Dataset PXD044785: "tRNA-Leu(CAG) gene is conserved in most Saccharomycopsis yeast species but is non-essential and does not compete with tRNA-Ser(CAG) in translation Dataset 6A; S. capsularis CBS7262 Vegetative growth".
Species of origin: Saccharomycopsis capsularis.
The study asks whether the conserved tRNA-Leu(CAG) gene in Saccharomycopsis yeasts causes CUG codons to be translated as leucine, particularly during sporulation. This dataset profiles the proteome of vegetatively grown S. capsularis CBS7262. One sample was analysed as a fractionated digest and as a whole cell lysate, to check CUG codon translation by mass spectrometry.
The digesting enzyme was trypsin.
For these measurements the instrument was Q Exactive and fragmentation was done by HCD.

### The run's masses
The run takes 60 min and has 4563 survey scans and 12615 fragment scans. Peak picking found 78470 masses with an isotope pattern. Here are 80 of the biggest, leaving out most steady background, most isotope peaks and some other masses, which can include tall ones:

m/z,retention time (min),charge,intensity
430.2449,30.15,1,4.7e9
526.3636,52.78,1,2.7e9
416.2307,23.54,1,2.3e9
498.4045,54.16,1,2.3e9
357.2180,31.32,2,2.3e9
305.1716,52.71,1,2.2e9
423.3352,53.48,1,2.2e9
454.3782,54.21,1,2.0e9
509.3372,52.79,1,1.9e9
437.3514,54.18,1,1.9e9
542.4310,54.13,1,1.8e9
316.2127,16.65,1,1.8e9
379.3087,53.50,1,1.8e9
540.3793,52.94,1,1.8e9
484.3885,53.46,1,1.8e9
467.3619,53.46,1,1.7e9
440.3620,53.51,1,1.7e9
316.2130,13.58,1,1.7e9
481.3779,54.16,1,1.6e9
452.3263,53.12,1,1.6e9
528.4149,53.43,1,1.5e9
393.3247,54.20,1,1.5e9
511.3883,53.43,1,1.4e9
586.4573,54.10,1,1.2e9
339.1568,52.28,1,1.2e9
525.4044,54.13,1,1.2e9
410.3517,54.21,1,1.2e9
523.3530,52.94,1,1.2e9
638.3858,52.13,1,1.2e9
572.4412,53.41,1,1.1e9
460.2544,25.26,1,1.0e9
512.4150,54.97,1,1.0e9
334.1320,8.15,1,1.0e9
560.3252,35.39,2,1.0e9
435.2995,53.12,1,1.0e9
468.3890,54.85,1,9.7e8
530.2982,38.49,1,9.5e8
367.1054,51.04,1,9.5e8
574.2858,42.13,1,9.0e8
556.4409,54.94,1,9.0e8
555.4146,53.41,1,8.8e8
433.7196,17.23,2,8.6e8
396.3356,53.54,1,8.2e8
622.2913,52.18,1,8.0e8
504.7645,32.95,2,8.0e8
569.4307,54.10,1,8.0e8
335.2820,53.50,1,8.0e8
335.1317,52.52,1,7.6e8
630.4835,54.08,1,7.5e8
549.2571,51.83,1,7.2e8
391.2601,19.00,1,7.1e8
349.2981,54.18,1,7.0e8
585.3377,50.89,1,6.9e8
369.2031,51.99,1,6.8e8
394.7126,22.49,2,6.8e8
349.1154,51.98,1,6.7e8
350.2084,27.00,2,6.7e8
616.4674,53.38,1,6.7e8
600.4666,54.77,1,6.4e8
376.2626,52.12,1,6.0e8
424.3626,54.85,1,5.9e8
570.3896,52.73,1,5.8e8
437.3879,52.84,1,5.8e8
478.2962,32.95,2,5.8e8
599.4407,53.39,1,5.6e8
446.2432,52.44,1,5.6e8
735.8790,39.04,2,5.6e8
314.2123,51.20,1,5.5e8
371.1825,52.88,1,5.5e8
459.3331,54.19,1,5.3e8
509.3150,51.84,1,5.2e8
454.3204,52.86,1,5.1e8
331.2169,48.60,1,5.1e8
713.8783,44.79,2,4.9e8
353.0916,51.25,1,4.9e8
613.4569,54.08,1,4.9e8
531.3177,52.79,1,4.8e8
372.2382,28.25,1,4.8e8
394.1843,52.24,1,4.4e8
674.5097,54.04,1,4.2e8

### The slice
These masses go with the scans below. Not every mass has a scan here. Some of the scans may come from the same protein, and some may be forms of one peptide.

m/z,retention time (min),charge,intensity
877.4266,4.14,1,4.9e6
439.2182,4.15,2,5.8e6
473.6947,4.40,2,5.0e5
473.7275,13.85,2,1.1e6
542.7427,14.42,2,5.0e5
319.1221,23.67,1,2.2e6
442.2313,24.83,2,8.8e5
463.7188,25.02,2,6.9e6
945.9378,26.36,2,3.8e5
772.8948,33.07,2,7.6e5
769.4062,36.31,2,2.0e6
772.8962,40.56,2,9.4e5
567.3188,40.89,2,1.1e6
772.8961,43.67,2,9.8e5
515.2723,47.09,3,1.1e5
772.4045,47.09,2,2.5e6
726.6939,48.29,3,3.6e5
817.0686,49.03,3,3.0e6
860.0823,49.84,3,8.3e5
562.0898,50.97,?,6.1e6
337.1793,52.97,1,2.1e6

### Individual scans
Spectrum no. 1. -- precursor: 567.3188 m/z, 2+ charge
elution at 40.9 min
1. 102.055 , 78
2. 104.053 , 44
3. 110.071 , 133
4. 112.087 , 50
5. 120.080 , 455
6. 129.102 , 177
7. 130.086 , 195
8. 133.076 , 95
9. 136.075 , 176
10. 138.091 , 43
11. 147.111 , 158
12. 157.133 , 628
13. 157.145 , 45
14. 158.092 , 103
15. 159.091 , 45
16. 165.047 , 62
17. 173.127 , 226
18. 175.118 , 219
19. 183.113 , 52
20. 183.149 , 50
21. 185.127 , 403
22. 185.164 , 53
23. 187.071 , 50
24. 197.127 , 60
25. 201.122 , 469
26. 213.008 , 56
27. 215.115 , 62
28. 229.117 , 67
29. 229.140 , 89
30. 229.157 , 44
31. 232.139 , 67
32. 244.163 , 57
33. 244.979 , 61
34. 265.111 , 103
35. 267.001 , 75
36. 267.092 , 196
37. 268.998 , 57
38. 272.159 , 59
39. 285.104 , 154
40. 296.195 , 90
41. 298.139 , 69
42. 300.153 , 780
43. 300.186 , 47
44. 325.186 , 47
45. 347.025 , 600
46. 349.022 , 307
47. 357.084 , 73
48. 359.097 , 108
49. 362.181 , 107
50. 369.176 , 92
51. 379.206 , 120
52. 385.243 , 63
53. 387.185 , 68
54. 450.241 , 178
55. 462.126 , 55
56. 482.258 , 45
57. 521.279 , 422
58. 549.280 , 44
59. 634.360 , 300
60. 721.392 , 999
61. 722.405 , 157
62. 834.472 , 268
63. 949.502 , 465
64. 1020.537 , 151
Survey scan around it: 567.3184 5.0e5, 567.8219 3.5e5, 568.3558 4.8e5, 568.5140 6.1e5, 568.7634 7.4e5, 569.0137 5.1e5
ID: unknown

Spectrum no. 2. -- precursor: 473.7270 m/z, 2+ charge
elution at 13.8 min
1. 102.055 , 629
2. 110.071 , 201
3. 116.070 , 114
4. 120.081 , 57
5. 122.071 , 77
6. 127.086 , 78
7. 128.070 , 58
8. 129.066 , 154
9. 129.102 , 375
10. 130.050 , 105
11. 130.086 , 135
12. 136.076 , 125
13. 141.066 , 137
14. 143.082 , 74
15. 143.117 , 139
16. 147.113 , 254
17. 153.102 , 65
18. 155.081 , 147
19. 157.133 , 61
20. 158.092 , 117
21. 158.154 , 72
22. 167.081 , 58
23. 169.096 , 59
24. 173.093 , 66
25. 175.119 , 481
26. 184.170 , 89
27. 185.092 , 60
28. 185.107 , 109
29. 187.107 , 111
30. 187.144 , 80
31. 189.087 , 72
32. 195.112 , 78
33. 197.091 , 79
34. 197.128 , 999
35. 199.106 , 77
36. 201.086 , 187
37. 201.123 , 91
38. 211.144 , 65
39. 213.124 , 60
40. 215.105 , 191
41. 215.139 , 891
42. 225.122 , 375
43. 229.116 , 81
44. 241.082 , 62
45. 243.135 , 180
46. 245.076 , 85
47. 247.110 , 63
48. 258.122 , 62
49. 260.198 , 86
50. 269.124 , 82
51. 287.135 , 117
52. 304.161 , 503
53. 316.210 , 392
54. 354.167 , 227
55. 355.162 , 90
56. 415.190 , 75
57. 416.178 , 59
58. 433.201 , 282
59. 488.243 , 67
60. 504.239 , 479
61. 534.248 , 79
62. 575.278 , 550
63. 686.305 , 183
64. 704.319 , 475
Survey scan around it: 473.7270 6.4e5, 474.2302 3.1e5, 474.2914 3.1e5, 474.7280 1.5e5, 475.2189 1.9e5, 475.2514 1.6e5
ID: ELEAAEER
Confidence: 99%
Source protein: Coatomer subunit delta (DASC09_057680, A0AAV5QV87, Saccharomycopsis crataegensis)
Fragment ions:
  102.055 a1
  143.082 internal AA
  158.092 y1-NH3
  173.093 internal EA-CO
  175.119 y1
  201.086 internal EA
  215.139 a2
  225.122 b2-H2O
  243.135 b2
  287.135 y2-NH3
  304.161 y2
  354.167 b3-H2O
  415.190 y3-H2O
  416.178 y3-NH3
  433.201 y3
  504.239 y4
  575.278 y5
  686.305 y6-H2O
  704.319 y6

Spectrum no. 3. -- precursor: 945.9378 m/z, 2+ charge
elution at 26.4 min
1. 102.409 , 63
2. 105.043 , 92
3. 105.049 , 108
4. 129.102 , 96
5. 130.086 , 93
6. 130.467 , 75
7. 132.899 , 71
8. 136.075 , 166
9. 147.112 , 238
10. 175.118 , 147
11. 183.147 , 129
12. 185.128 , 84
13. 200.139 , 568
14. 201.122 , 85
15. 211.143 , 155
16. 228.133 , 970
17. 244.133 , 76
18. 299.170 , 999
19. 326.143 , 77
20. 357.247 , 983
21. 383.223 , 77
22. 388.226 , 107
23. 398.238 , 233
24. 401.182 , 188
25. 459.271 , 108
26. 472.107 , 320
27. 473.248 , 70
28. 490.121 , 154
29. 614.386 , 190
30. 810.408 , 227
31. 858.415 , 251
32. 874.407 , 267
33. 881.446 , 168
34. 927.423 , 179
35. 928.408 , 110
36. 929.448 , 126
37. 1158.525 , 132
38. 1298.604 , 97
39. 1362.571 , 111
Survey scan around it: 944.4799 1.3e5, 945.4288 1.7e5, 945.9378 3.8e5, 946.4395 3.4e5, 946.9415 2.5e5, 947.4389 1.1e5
ID: NIAVM(+15.99)TSGGDAPGMNANVR
Confidence: 99%
Source protein: ATP-dependent 6-phosphofructokinase (DASC09_037790, A0AAV5QP62, Saccharomycopsis crataegensis)
Fragment ions:
  175.118 y1
  185.128 internal IA
  200.139 a2
  228.133 b2
  299.170 b3
  388.226 y3
  398.238 b4
  459.271 y4
  858.415 y8
  929.448 y9
  1158.525 y12

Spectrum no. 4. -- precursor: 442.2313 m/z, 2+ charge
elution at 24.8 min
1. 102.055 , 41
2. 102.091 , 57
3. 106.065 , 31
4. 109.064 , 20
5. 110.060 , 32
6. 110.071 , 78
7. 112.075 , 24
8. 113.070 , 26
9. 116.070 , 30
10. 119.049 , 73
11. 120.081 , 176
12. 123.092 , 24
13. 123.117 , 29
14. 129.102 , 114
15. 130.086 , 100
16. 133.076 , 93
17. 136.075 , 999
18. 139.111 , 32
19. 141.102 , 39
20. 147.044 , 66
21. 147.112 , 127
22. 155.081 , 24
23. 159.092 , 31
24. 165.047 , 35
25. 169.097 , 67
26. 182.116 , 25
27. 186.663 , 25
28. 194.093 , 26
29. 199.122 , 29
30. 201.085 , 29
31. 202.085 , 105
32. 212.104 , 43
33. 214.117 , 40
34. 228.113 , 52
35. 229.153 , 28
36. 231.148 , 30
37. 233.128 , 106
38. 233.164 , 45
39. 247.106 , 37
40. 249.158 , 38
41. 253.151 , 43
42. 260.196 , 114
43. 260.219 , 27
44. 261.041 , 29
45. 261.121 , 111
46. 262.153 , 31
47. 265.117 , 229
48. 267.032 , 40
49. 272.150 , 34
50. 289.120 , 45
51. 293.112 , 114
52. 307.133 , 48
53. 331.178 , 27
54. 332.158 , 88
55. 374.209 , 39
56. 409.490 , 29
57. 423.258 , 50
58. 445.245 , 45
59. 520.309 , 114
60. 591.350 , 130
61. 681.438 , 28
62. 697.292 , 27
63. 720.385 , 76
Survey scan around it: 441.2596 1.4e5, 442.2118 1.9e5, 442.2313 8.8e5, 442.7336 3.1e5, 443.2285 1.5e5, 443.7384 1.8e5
ID: YEAPYLK
Confidence: 99%
Source protein: Glutathione S-transferase (DASC09_007790, A0AAV5QFL2, Saccharomycopsis crataegensis)
Fragment ions:
  102.055 immonium E
  129.102 y1-H2O
  130.086 y1-NH3
  136.075 immonium Y
  141.102 internal AP-CO
  147.112 y1
  169.097 internal AP
  201.085 internal EA
  233.128 internal PY-CO
  260.196 y2
  261.121 internal PY
  265.117 a2
  293.112 b2
  332.158 internal APY
  423.258 y3
  445.245 internal APYL
  520.309 y4
  591.350 y5
  720.385 y6

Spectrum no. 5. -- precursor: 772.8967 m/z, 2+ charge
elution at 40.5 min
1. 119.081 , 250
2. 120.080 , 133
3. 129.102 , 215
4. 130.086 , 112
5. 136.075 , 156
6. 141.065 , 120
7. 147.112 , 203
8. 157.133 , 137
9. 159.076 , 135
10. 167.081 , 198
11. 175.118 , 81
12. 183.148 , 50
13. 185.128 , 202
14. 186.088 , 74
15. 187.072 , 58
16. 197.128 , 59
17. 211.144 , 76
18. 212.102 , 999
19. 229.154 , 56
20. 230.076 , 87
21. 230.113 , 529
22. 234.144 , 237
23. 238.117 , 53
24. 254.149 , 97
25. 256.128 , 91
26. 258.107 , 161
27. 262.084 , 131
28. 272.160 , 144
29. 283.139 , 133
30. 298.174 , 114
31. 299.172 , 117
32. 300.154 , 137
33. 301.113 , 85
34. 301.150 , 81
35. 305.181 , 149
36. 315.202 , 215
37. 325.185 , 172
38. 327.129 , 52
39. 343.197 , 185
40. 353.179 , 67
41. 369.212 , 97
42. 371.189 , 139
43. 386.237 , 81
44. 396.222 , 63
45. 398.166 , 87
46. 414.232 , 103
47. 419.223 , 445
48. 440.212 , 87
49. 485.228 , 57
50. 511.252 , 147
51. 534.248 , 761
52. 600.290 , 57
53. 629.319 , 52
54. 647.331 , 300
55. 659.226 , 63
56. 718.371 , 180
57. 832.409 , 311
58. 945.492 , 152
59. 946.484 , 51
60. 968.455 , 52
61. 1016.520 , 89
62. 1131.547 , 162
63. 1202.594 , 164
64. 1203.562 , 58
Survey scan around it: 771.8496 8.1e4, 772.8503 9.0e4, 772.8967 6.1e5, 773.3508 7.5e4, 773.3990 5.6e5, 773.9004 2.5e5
ID: ASALADALNAIN(+0.98)NASK
Confidence: 90%
Alternatives: ASALADALNAINN(+0.98)ASK (prob. 10%)
The fragments leave the site open.
Source protein: Ribosomal 40S subunit protein S22A (DASC09_018380, A0AAV5QK37, Saccharomycopsis crataegensis)
Fragment ions, assuming the first:
  129.102 y1-H2O
  130.086 y1-NH3
  141.065 b2-H2O
  147.112 y1
  157.133 internal AL-CO
  159.076 b2
  185.128 internal AL
  186.088 internal NA
  187.072 internal AD
  212.102 b3-H2O
  230.076 internal N(+0.98)N
  230.113 b3
  234.144 y2
  254.149 internal SAL-H2O
  258.107 internal ADA
  272.160 internal SAL
  299.172 internal ALN
  300.154 internal LAD
  301.113 internal N(+0.98)NA
  305.181 y3
  315.202 a4
  325.185 b4-H2O
  343.197 b4
  371.189 internal ALAD
  386.237 a5
  396.222 b5-H2O
  414.232 b5
  419.223 y4
  511.252 b6-H2O
  534.248 y5
  600.290 b7
  629.319 y6-H2O
  647.331 y6
  718.371 y7
  832.409 y8
  945.492 y9
  1016.520 y10
  1131.547 y11
  1202.594 y12

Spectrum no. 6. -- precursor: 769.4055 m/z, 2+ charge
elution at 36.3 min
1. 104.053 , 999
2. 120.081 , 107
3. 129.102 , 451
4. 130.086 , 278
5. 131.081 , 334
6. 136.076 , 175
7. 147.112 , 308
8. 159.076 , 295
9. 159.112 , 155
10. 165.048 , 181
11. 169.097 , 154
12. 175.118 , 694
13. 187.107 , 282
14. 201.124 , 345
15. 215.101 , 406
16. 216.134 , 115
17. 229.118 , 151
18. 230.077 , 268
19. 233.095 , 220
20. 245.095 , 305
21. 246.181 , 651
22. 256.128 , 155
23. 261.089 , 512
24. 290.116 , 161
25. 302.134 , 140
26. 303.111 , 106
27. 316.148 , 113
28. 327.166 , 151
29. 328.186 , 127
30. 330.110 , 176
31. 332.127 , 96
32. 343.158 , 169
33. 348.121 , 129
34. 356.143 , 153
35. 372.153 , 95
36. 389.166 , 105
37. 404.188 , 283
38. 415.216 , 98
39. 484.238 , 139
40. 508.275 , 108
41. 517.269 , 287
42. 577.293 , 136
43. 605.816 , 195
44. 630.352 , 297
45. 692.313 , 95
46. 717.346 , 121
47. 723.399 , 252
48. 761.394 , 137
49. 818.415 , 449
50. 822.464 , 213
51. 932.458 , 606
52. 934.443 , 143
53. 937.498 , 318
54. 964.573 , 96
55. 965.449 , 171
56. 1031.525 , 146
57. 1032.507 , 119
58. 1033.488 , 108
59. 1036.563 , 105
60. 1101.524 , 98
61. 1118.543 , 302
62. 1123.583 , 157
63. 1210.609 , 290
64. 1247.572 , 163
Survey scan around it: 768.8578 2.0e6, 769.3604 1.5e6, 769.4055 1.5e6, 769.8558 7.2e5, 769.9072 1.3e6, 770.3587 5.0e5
ID: none found

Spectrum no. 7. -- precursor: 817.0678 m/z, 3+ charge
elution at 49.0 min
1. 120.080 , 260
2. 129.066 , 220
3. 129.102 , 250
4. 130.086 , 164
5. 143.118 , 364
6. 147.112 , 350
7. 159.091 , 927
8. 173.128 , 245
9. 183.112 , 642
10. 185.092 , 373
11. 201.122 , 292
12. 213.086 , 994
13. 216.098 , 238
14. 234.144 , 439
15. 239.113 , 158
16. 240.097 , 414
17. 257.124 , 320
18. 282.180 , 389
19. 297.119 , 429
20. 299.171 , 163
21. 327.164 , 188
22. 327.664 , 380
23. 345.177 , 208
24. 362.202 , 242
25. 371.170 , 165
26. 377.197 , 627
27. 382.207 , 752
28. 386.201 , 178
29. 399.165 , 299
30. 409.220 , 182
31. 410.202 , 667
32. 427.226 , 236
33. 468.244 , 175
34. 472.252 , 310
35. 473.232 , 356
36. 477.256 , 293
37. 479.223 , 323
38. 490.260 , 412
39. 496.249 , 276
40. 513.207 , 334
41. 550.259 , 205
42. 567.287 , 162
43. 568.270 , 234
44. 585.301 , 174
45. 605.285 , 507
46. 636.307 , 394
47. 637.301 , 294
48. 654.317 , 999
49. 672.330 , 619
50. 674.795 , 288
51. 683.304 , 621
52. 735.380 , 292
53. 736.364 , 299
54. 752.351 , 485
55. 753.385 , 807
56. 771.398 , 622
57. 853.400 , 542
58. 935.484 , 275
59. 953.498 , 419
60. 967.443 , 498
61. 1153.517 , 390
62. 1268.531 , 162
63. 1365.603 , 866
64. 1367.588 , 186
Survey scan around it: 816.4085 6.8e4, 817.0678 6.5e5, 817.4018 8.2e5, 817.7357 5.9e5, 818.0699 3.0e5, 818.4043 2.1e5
ID: NPVTVTVDENKNGGFFGGFFSSK selected as M+1
Confidence: 30%
Alternatives: N(+0.98)PVTVTVDENKNGGFFGGFFSSK (prob. 25%)
Either deamidation, or the instrument picked a heavier isotope.
Source protein: Vacuolar protein sorting-associated protein 1 (DASC09_013730, A0AAV5QIS5, Saccharomycopsis crataegensis), if the peptide is right
Fragment ions, assuming the first:
  120.080 immonium F
  129.102 y1-H2O
  130.086 y1-NH3
  147.112 y1
  234.144 y2
  327.664 y6-H2O^2
  468.244 y4
  654.317 y6-H2O
  672.330 y6

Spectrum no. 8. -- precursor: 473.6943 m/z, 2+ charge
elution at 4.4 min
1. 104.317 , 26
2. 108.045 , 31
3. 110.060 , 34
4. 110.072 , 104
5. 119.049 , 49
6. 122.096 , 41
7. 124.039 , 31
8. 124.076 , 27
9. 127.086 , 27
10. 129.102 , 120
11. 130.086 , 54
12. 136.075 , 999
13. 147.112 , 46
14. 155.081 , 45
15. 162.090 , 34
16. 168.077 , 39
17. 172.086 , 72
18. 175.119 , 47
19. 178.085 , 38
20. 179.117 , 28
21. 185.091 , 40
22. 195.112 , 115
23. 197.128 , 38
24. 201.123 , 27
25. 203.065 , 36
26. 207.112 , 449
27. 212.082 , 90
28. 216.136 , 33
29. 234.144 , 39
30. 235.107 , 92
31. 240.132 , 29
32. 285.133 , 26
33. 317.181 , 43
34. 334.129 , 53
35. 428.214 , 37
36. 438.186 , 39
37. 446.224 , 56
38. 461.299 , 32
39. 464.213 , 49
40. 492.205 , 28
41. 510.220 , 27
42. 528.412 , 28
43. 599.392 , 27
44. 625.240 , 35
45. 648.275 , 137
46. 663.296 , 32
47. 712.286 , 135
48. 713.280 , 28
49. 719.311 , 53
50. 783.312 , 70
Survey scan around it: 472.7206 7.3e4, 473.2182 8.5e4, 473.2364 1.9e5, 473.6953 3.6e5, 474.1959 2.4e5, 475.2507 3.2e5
ID: YASDEM(+15.99)SK
Confidence: 99%
Source protein: Adenylosuccinate lyase (DASC09_011580, A0AAV5QGE6, Saccharomycopsis crataegensis)
Fragment ions:
  129.102 y1-H2O
  130.086 y1-NH3
  136.075 immonium Y
  147.112 y1
  203.065 internal SD
  207.112 a2
  216.136 y2-H2O
  234.144 y2
  235.107 b2
  317.181 y3-CH4SO
  446.224 y4-CH4SO
  492.205 y4-H2O
  510.220 y4
  625.240 y5
  712.286 y6
  783.312 y7

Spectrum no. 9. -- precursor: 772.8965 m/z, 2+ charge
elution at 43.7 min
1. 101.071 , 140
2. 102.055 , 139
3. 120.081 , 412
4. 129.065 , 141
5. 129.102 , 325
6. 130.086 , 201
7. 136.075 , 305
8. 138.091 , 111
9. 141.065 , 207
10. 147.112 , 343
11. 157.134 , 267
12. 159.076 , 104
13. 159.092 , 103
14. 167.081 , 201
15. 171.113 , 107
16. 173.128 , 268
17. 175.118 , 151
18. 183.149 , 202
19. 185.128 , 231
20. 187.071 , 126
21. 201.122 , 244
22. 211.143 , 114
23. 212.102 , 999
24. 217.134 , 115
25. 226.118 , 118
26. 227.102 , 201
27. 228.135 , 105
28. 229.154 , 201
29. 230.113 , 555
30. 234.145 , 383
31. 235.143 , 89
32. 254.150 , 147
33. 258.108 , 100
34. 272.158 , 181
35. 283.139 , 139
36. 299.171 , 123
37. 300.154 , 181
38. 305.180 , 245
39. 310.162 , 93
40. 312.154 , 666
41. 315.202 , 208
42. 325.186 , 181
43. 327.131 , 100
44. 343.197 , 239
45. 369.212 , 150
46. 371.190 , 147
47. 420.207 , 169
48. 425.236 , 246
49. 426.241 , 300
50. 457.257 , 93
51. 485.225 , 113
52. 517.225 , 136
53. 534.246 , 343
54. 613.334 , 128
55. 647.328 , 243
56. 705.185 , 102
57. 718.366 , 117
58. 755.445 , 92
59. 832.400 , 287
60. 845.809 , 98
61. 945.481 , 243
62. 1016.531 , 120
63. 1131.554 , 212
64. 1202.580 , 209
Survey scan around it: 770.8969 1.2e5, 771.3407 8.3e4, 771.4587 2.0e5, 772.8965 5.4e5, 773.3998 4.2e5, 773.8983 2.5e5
Same precursor as scan 5, but 3 min later. A modification may sit on another residue here, which would move the fragments between the two sites. The peaks in common include scan 5's y5, y6, y7, y8, y9, y10, y11 and y12.
ID: ASALADALNAINN(+0.98)ASK
Confidence: 95%
Source protein: Ribosomal 40S subunit protein S22A (DASC09_018380, A0AAV5QK37, Saccharomycopsis crataegensis)
Fragment ions:
  129.102 y1-H2O
  130.086 y1-NH3
  141.065 b2-H2O
  147.112 y1
  159.076 b2
  212.102 b3-H2O
  230.113 b3
  234.145 y2
  254.150 internal SAL-H2O
  258.108 internal ADA
  272.158 internal SAL
  299.171 internal ALN
  300.154 internal LAD
  305.180 y3
  315.202 a4
  325.186 b4-H2O
  343.197 b4
  371.190 internal ALAD
  420.207 y4
  517.225 y5-NH3
  534.246 y5
  647.328 y6
  718.366 y7
  832.400 y8
  945.481 y9
  1016.531 y10
  1131.554 y11
  1202.580 y12

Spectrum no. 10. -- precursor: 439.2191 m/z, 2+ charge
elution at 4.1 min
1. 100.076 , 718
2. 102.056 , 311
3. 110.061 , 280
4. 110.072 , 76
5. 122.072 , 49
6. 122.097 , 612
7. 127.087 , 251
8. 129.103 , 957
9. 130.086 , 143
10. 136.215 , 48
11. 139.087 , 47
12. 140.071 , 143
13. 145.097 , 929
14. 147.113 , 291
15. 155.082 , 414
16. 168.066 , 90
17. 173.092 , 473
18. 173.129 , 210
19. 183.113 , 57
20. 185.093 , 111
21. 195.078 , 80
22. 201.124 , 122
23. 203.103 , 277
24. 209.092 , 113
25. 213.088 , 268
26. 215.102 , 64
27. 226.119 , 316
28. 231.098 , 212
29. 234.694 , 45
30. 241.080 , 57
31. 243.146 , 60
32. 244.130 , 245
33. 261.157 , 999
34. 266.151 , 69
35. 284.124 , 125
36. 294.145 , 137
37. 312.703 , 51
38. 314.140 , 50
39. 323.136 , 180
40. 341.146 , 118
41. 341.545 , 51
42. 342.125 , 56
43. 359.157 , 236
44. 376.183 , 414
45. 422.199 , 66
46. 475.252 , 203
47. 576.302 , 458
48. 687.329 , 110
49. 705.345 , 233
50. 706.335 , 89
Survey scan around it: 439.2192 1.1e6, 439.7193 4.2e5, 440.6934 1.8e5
ID: ATETVDNK
Confidence: 98%
Source protein: Translation elongation factor EF-3 (DASC09_002270, A0AAV5QDZ7, Saccharomycopsis crataegensis)
Fragment ions:
  102.056 immonium E
  129.103 y1-H2O
  130.086 y1-NH3
  145.097 a2
  147.113 y1
  155.082 b2-H2O
  173.092 b2
  173.129 internal TV-CO
  183.113 internal TV-H2O
  201.124 internal TV
  203.103 internal TE-CO
  213.088 internal TE-H2O
  215.102 internal VD
  231.098 internal TE
  243.146 y2-H2O
  244.130 y2-NH3
  261.157 y2
  284.124 b3-H2O
  359.157 y3-NH3
  376.183 y3
  475.252 y4
  576.302 y5
  687.329 y6-H2O
  705.345 y6

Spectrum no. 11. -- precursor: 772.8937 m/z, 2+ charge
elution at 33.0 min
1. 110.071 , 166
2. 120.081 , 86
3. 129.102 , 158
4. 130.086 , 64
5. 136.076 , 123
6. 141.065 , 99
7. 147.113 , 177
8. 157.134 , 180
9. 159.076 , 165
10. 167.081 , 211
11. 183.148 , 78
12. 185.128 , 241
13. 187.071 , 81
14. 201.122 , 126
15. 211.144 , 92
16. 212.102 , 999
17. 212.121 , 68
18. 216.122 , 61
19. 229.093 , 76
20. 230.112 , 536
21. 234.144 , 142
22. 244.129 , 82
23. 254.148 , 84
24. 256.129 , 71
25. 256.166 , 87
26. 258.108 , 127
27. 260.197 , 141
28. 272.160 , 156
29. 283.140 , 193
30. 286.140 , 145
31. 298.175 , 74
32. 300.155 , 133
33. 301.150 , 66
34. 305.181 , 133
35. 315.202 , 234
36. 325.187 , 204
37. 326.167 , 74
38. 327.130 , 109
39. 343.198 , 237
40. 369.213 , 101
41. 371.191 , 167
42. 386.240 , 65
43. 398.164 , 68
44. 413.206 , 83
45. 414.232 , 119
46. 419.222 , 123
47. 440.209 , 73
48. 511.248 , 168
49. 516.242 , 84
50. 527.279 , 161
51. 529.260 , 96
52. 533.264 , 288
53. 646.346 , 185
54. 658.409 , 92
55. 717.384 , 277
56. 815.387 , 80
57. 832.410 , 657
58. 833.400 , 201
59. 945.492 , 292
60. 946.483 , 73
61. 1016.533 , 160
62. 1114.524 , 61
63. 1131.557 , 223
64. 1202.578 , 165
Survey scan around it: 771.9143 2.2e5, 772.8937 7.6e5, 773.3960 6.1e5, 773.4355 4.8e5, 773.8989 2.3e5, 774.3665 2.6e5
The same precursor as scan 9, but 11 min earlier. A modification may sit on another residue here, which would move the fragments between the two sites. The peaks in common include that scan's b4, y1, y2, y3, y8, y9, y10 and y11.
ID: ASALADALN(+0.98)AINNASK
Confidence: 99%
Source protein: Ribosomal 40S subunit protein S22A (DASC09_018380, A0AAV5QK37, Saccharomycopsis crataegensis)
Fragment ions:
  129.102 y1-H2O
  130.086 y1-NH3
  141.065 b2-H2O
  147.113 y1
  157.134 internal AL-CO
  159.076 b2
  185.128 internal AL
  187.071 internal AD
  212.102 b3-H2O
  229.093 internal NN
  230.112 b3
  234.144 y2
  254.148 internal SAL-H2O
  256.166 internal ALA
  258.108 internal ADA
  272.160 internal SAL
  300.155 internal LAD
  305.181 y3
  315.202 a4
  325.187 b4-H2O
  343.198 b4
  371.191 internal ALAD
  386.240 a5
  414.232 b5
  419.222 y4
  511.248 b6-H2O
  516.242 y5-NH3
  529.260 b6
  533.264 y5
  646.346 y6
  717.384 y7
  815.387 y8-NH3
  832.410 y8
  945.492 y9
  1016.533 y10
  1114.524 y11-NH3
  1131.557 y11

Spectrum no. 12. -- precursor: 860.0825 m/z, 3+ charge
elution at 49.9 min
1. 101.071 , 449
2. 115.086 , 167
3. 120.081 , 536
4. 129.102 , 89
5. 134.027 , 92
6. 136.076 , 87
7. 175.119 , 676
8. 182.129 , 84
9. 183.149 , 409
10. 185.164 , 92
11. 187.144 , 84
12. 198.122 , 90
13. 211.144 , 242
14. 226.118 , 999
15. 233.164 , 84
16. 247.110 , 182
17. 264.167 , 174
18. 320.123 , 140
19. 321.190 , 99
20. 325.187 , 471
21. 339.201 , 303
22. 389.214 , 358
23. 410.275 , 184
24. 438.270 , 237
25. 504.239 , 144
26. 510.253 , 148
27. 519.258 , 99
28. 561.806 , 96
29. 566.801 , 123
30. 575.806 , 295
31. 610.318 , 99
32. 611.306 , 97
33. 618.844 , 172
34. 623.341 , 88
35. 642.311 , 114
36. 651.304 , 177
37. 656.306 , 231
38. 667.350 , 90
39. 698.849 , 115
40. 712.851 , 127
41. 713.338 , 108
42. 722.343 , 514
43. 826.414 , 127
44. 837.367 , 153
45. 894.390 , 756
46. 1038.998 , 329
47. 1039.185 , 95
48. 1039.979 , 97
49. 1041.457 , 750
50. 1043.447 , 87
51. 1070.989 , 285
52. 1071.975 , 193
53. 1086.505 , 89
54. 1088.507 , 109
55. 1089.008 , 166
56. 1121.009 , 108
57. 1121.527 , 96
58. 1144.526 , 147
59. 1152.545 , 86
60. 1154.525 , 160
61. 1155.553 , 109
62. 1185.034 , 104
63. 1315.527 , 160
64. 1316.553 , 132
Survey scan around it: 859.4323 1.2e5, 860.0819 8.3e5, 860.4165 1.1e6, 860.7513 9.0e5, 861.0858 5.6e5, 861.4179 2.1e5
ID: LPQVPRPN(+0.98)M(+15.99)TIC(+57.02)IFGDAFDVDR
Confidence: 70%
Source protein: Ribosomal protein (DASC09_042810, A0AAV5QQF4, Saccharomycopsis crataegensis), if the peptide is right
Fragment ions:
  101.071 immonium Q
  120.081 immonium F
  175.119 y1
  183.149 a2
  198.122 internal PQ-CO
  211.144 b2
  226.118 internal PQ
  320.123 internal FGD
  321.190 b3-H2O
  325.187 internal PQV
  339.201 b3
  389.214 y3
  410.275 a4
  438.270 b4
  504.239 y4
  651.304 y5
  712.851 b12^2
  722.343 y6
  837.367 y7
  894.390 y8
  1041.457 y9
  1070.989 y18^2
  1086.505 b19-H2O^2

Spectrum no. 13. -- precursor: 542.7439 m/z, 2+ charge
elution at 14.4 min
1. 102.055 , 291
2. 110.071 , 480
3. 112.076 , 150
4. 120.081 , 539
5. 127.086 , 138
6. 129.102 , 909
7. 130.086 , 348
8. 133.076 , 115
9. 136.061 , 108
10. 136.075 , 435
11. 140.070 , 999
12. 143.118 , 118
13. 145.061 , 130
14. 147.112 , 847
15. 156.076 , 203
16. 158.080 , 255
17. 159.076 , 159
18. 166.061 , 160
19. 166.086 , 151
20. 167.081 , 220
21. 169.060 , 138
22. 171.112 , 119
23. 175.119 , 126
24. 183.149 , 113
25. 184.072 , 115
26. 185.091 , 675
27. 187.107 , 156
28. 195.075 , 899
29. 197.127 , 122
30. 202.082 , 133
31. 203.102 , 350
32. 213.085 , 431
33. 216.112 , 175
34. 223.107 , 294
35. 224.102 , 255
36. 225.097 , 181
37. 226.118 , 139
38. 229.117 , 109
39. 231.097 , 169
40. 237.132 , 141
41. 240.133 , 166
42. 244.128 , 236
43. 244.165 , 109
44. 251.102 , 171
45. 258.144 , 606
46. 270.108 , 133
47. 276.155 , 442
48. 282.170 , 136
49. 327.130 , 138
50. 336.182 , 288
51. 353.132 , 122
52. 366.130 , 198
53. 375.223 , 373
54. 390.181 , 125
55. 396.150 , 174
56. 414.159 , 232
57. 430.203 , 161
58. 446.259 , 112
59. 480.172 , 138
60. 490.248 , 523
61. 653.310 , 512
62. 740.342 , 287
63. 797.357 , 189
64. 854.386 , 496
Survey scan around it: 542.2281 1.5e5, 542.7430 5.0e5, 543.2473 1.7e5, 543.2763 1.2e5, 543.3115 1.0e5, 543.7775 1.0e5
ID: ETGGSYDVEK
Confidence: 99%
Source protein: aspartyl aminopeptidase (DASC09_029420, A0AAV5QM44, Saccharomycopsis crataegensis)
Fragment ions:
  102.055 a1
  129.102 y1-H2O
  130.086 y1-NH3
  136.075 immonium Y
  147.112 y1
  184.072 internal GGS-H2O
  202.082 internal GGS
  203.102 a2
  213.085 b2-H2O
  231.097 b2
  258.144 y2-H2O
  270.108 b3-H2O
  276.155 y2
  327.130 b4-H2O
  366.130 internal SYD
  375.223 y3
  390.181 y7-H2O^2
  414.159 b5-H2O
  490.248 y4
  653.310 y5
  740.342 y6
  797.357 y7
  854.386 y8

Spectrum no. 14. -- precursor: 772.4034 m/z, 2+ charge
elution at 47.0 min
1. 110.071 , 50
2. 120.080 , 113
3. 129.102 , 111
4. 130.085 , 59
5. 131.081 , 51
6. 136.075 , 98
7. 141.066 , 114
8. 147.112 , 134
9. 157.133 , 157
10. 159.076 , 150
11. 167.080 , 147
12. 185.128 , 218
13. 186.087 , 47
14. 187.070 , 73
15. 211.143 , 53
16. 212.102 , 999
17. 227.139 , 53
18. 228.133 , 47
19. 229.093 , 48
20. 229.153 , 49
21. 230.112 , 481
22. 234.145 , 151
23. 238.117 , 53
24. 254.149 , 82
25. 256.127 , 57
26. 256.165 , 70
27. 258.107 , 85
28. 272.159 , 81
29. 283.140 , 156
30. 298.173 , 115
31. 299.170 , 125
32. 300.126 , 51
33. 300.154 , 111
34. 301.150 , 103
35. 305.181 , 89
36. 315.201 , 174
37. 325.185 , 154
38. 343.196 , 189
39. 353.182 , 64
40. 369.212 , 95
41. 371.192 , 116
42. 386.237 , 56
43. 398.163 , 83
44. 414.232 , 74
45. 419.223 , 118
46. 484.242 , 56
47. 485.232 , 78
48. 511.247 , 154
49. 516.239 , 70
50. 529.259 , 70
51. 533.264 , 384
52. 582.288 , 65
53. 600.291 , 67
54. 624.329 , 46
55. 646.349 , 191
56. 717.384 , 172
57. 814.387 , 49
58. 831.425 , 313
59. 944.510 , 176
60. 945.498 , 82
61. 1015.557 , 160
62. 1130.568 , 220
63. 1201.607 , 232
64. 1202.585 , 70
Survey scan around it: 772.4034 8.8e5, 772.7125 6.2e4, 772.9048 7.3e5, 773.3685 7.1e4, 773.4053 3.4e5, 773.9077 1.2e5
Compared with scan 11, this peptide measures about 0.98 Da lighter. Recurring here: scan 11's b6, y1, y2, y3, y4, y5, y6 and y7. Shifted by that mass: scan 11's y8 to 831.425, y9 to 944.510, y10 to 1015.557, y11 to 1130.568.
ID: ASALADALNAINNASK
Confidence: 99%
Source protein: Ribosomal 40S subunit protein S22A (DASC09_018380, A0AAV5QK37, Saccharomycopsis crataegensis)
Fragment ions:
  129.102 y1-H2O
  130.085 y1-NH3
  131.081 a2
  141.066 b2-H2O
  147.112 y1
  157.133 internal AL-CO
  159.076 b2
  185.128 internal AL
  186.087 internal NA
  187.070 internal AD
  212.102 b3-H2O
  228.133 internal LN
  229.093 internal NN
  230.112 b3
  234.145 y2
  254.149 internal SAL-H2O
  256.165 internal ALA
  258.107 internal ADA
  272.159 internal SAL
  299.170 internal ALN
  300.154 internal LAD
  305.181 y3
  315.201 a4
  325.185 b4-H2O
  343.196 b4
  371.192 internal ALAD
  386.237 a5
  414.232 b5
  419.223 y4
  511.247 b6-H2O
  516.239 y5-NH3
  529.259 b6
  533.264 y5
  582.288 b7-H2O
  600.291 b7
  646.349 y6
  717.384 y7
  831.425 y8
  944.510 y9
  1015.557 y10
  1130.568 y11
  1201.607 y12

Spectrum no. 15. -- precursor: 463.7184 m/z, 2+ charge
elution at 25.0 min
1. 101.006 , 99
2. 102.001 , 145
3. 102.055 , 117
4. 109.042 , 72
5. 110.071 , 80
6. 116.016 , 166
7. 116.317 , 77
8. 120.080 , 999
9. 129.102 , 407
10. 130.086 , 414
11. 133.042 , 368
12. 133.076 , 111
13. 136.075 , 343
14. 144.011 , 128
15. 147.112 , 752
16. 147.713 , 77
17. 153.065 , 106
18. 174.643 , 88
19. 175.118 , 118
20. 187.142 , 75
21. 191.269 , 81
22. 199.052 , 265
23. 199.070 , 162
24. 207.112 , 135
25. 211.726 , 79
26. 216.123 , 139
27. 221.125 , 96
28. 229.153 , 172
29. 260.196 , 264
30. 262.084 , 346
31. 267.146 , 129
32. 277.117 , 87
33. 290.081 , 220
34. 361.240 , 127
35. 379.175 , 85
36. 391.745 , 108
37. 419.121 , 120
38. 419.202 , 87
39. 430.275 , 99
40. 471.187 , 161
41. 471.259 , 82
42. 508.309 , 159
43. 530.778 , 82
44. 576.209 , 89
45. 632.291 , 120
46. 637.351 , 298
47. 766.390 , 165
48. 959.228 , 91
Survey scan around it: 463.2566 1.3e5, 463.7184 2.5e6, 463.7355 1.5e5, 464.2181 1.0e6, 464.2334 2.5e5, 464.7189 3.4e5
ID: C(+57.02)EEFTLK
Confidence: 99%
Source protein: Fatty acid synthase subunit alpha (DASC09_027220, A0AAV5QKT0, Saccharomycopsis crataegensis)
Fragment ions:
  102.055 immonium E
  120.080 immonium F
  129.102 y1-H2O
  130.086 y1-NH3
  133.042 a1
  147.112 y1
  260.196 y2
  262.084 a2
  277.117 internal EF
  290.081 b2
  361.240 y3
  419.121 b3
  508.309 y4
  637.351 y5
  766.390 y6

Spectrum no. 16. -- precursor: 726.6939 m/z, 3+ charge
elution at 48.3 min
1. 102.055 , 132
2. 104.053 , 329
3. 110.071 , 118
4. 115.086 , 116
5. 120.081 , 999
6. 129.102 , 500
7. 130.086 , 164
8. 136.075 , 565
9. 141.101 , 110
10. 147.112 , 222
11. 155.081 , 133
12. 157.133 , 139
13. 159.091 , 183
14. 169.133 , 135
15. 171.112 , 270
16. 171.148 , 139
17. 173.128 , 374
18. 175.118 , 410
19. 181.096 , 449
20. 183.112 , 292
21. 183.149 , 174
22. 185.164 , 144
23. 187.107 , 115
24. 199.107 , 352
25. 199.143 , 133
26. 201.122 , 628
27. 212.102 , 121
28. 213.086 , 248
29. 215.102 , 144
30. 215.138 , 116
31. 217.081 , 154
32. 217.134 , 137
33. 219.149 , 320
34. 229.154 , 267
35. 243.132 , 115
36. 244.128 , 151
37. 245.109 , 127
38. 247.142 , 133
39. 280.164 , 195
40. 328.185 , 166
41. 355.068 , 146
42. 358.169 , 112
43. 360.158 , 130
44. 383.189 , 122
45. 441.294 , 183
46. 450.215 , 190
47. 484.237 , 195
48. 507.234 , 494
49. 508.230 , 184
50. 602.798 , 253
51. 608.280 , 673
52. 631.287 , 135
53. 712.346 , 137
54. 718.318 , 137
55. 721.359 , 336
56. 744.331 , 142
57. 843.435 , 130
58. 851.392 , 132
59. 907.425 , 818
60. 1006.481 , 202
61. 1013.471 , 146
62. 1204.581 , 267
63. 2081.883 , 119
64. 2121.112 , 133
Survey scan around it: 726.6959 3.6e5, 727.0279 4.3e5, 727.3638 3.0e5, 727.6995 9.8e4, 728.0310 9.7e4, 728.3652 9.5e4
ID: VTESVDVLMPTVGEITGGSMR
Confidence: 99%
Source protein: asparagine--tRNA ligase (DASC09_036600, A0AAV5QPV8, Saccharomycopsis crataegensis)
Fragment ions:
  102.055 immonium E
  104.053 immonium M
  173.128 a2
  175.118 y1
  183.112 b2-H2O
  201.122 b2
  328.185 internal DVL
  450.215 y4
  484.237 internal PTVGE
  507.234 y5
  602.798 y12^2
  608.280 y6
  631.287 b6
  712.346 b7-H2O
  721.359 y7
  843.435 b8
  907.425 y9
  1006.481 y10
  1204.581 y12

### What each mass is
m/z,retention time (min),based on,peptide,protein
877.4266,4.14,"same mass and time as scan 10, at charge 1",ATETVDNK,Translation elongation factor EF-3 (A0AAV5QDZ7)
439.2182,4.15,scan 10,ATETVDNK,Translation elongation factor EF-3 (A0AAV5QDZ7)
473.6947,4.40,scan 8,YASDEM(+15.99)SK,Adenylosuccinate lyase (A0AAV5QGE6)
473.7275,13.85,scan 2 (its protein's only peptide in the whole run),ELEAAEER,Coatomer subunit delta (A0AAV5QV87) (rests on one peptide)
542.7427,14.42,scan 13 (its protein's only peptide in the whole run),ETGGSYDVEK,aspartyl aminopeptidase (A0AAV5QM44) (rests on one peptide)
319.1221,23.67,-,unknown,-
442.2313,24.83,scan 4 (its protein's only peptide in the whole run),YEAPYLK,Glutathione S-transferase (A0AAV5QFL2) (rests on one peptide)
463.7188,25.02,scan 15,C(+57.02)EEFTLK,Fatty acid synthase subunit alpha (A0AAV5QKT0)
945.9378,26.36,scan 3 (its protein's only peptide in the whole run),NIAVM(+15.99)TSGGDAPGMNANVR,ATP-dependent 6-phosphofructokinase (A0AAV5QP62) (rests on one peptide)
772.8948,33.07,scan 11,ASALADALN(+0.98)AINNASK,Ribosomal 40S subunit protein S22A (A0AAV5QK37)
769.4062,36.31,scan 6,unknown,-
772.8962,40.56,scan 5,ASALADALNAIN(+0.98)NASK (site uncertain),Ribosomal 40S subunit protein S22A (A0AAV5QK37)
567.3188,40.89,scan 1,unknown,-
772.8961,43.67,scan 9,ASALADALNAINN(+0.98)ASK,Ribosomal 40S subunit protein S22A (A0AAV5QK37)
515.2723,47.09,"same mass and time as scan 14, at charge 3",ASALADALNAINNASK,Ribosomal 40S subunit protein S22A (A0AAV5QK37)
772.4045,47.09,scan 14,ASALADALNAINNASK,Ribosomal 40S subunit protein S22A (A0AAV5QK37)
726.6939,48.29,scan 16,VTESVDVLMPTVGEITGGSMR,asparagine--tRNA ligase (A0AAV5QPV8)
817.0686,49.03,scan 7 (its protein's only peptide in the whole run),NPVTVTVDENKNGGFFGGFFSSK selected as M+1 (only a guess),"Vacuolar protein sorting-associated protein 1 (A0AAV5QIS5), if the peptide is right (rests on one peptide)"
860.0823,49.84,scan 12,LPQVPRPN(+0.98)M(+15.99)TIC(+57.02)IFGDAFDVDR (uncertain),"Ribosomal protein (A0AAV5QQF4), if the peptide is right"
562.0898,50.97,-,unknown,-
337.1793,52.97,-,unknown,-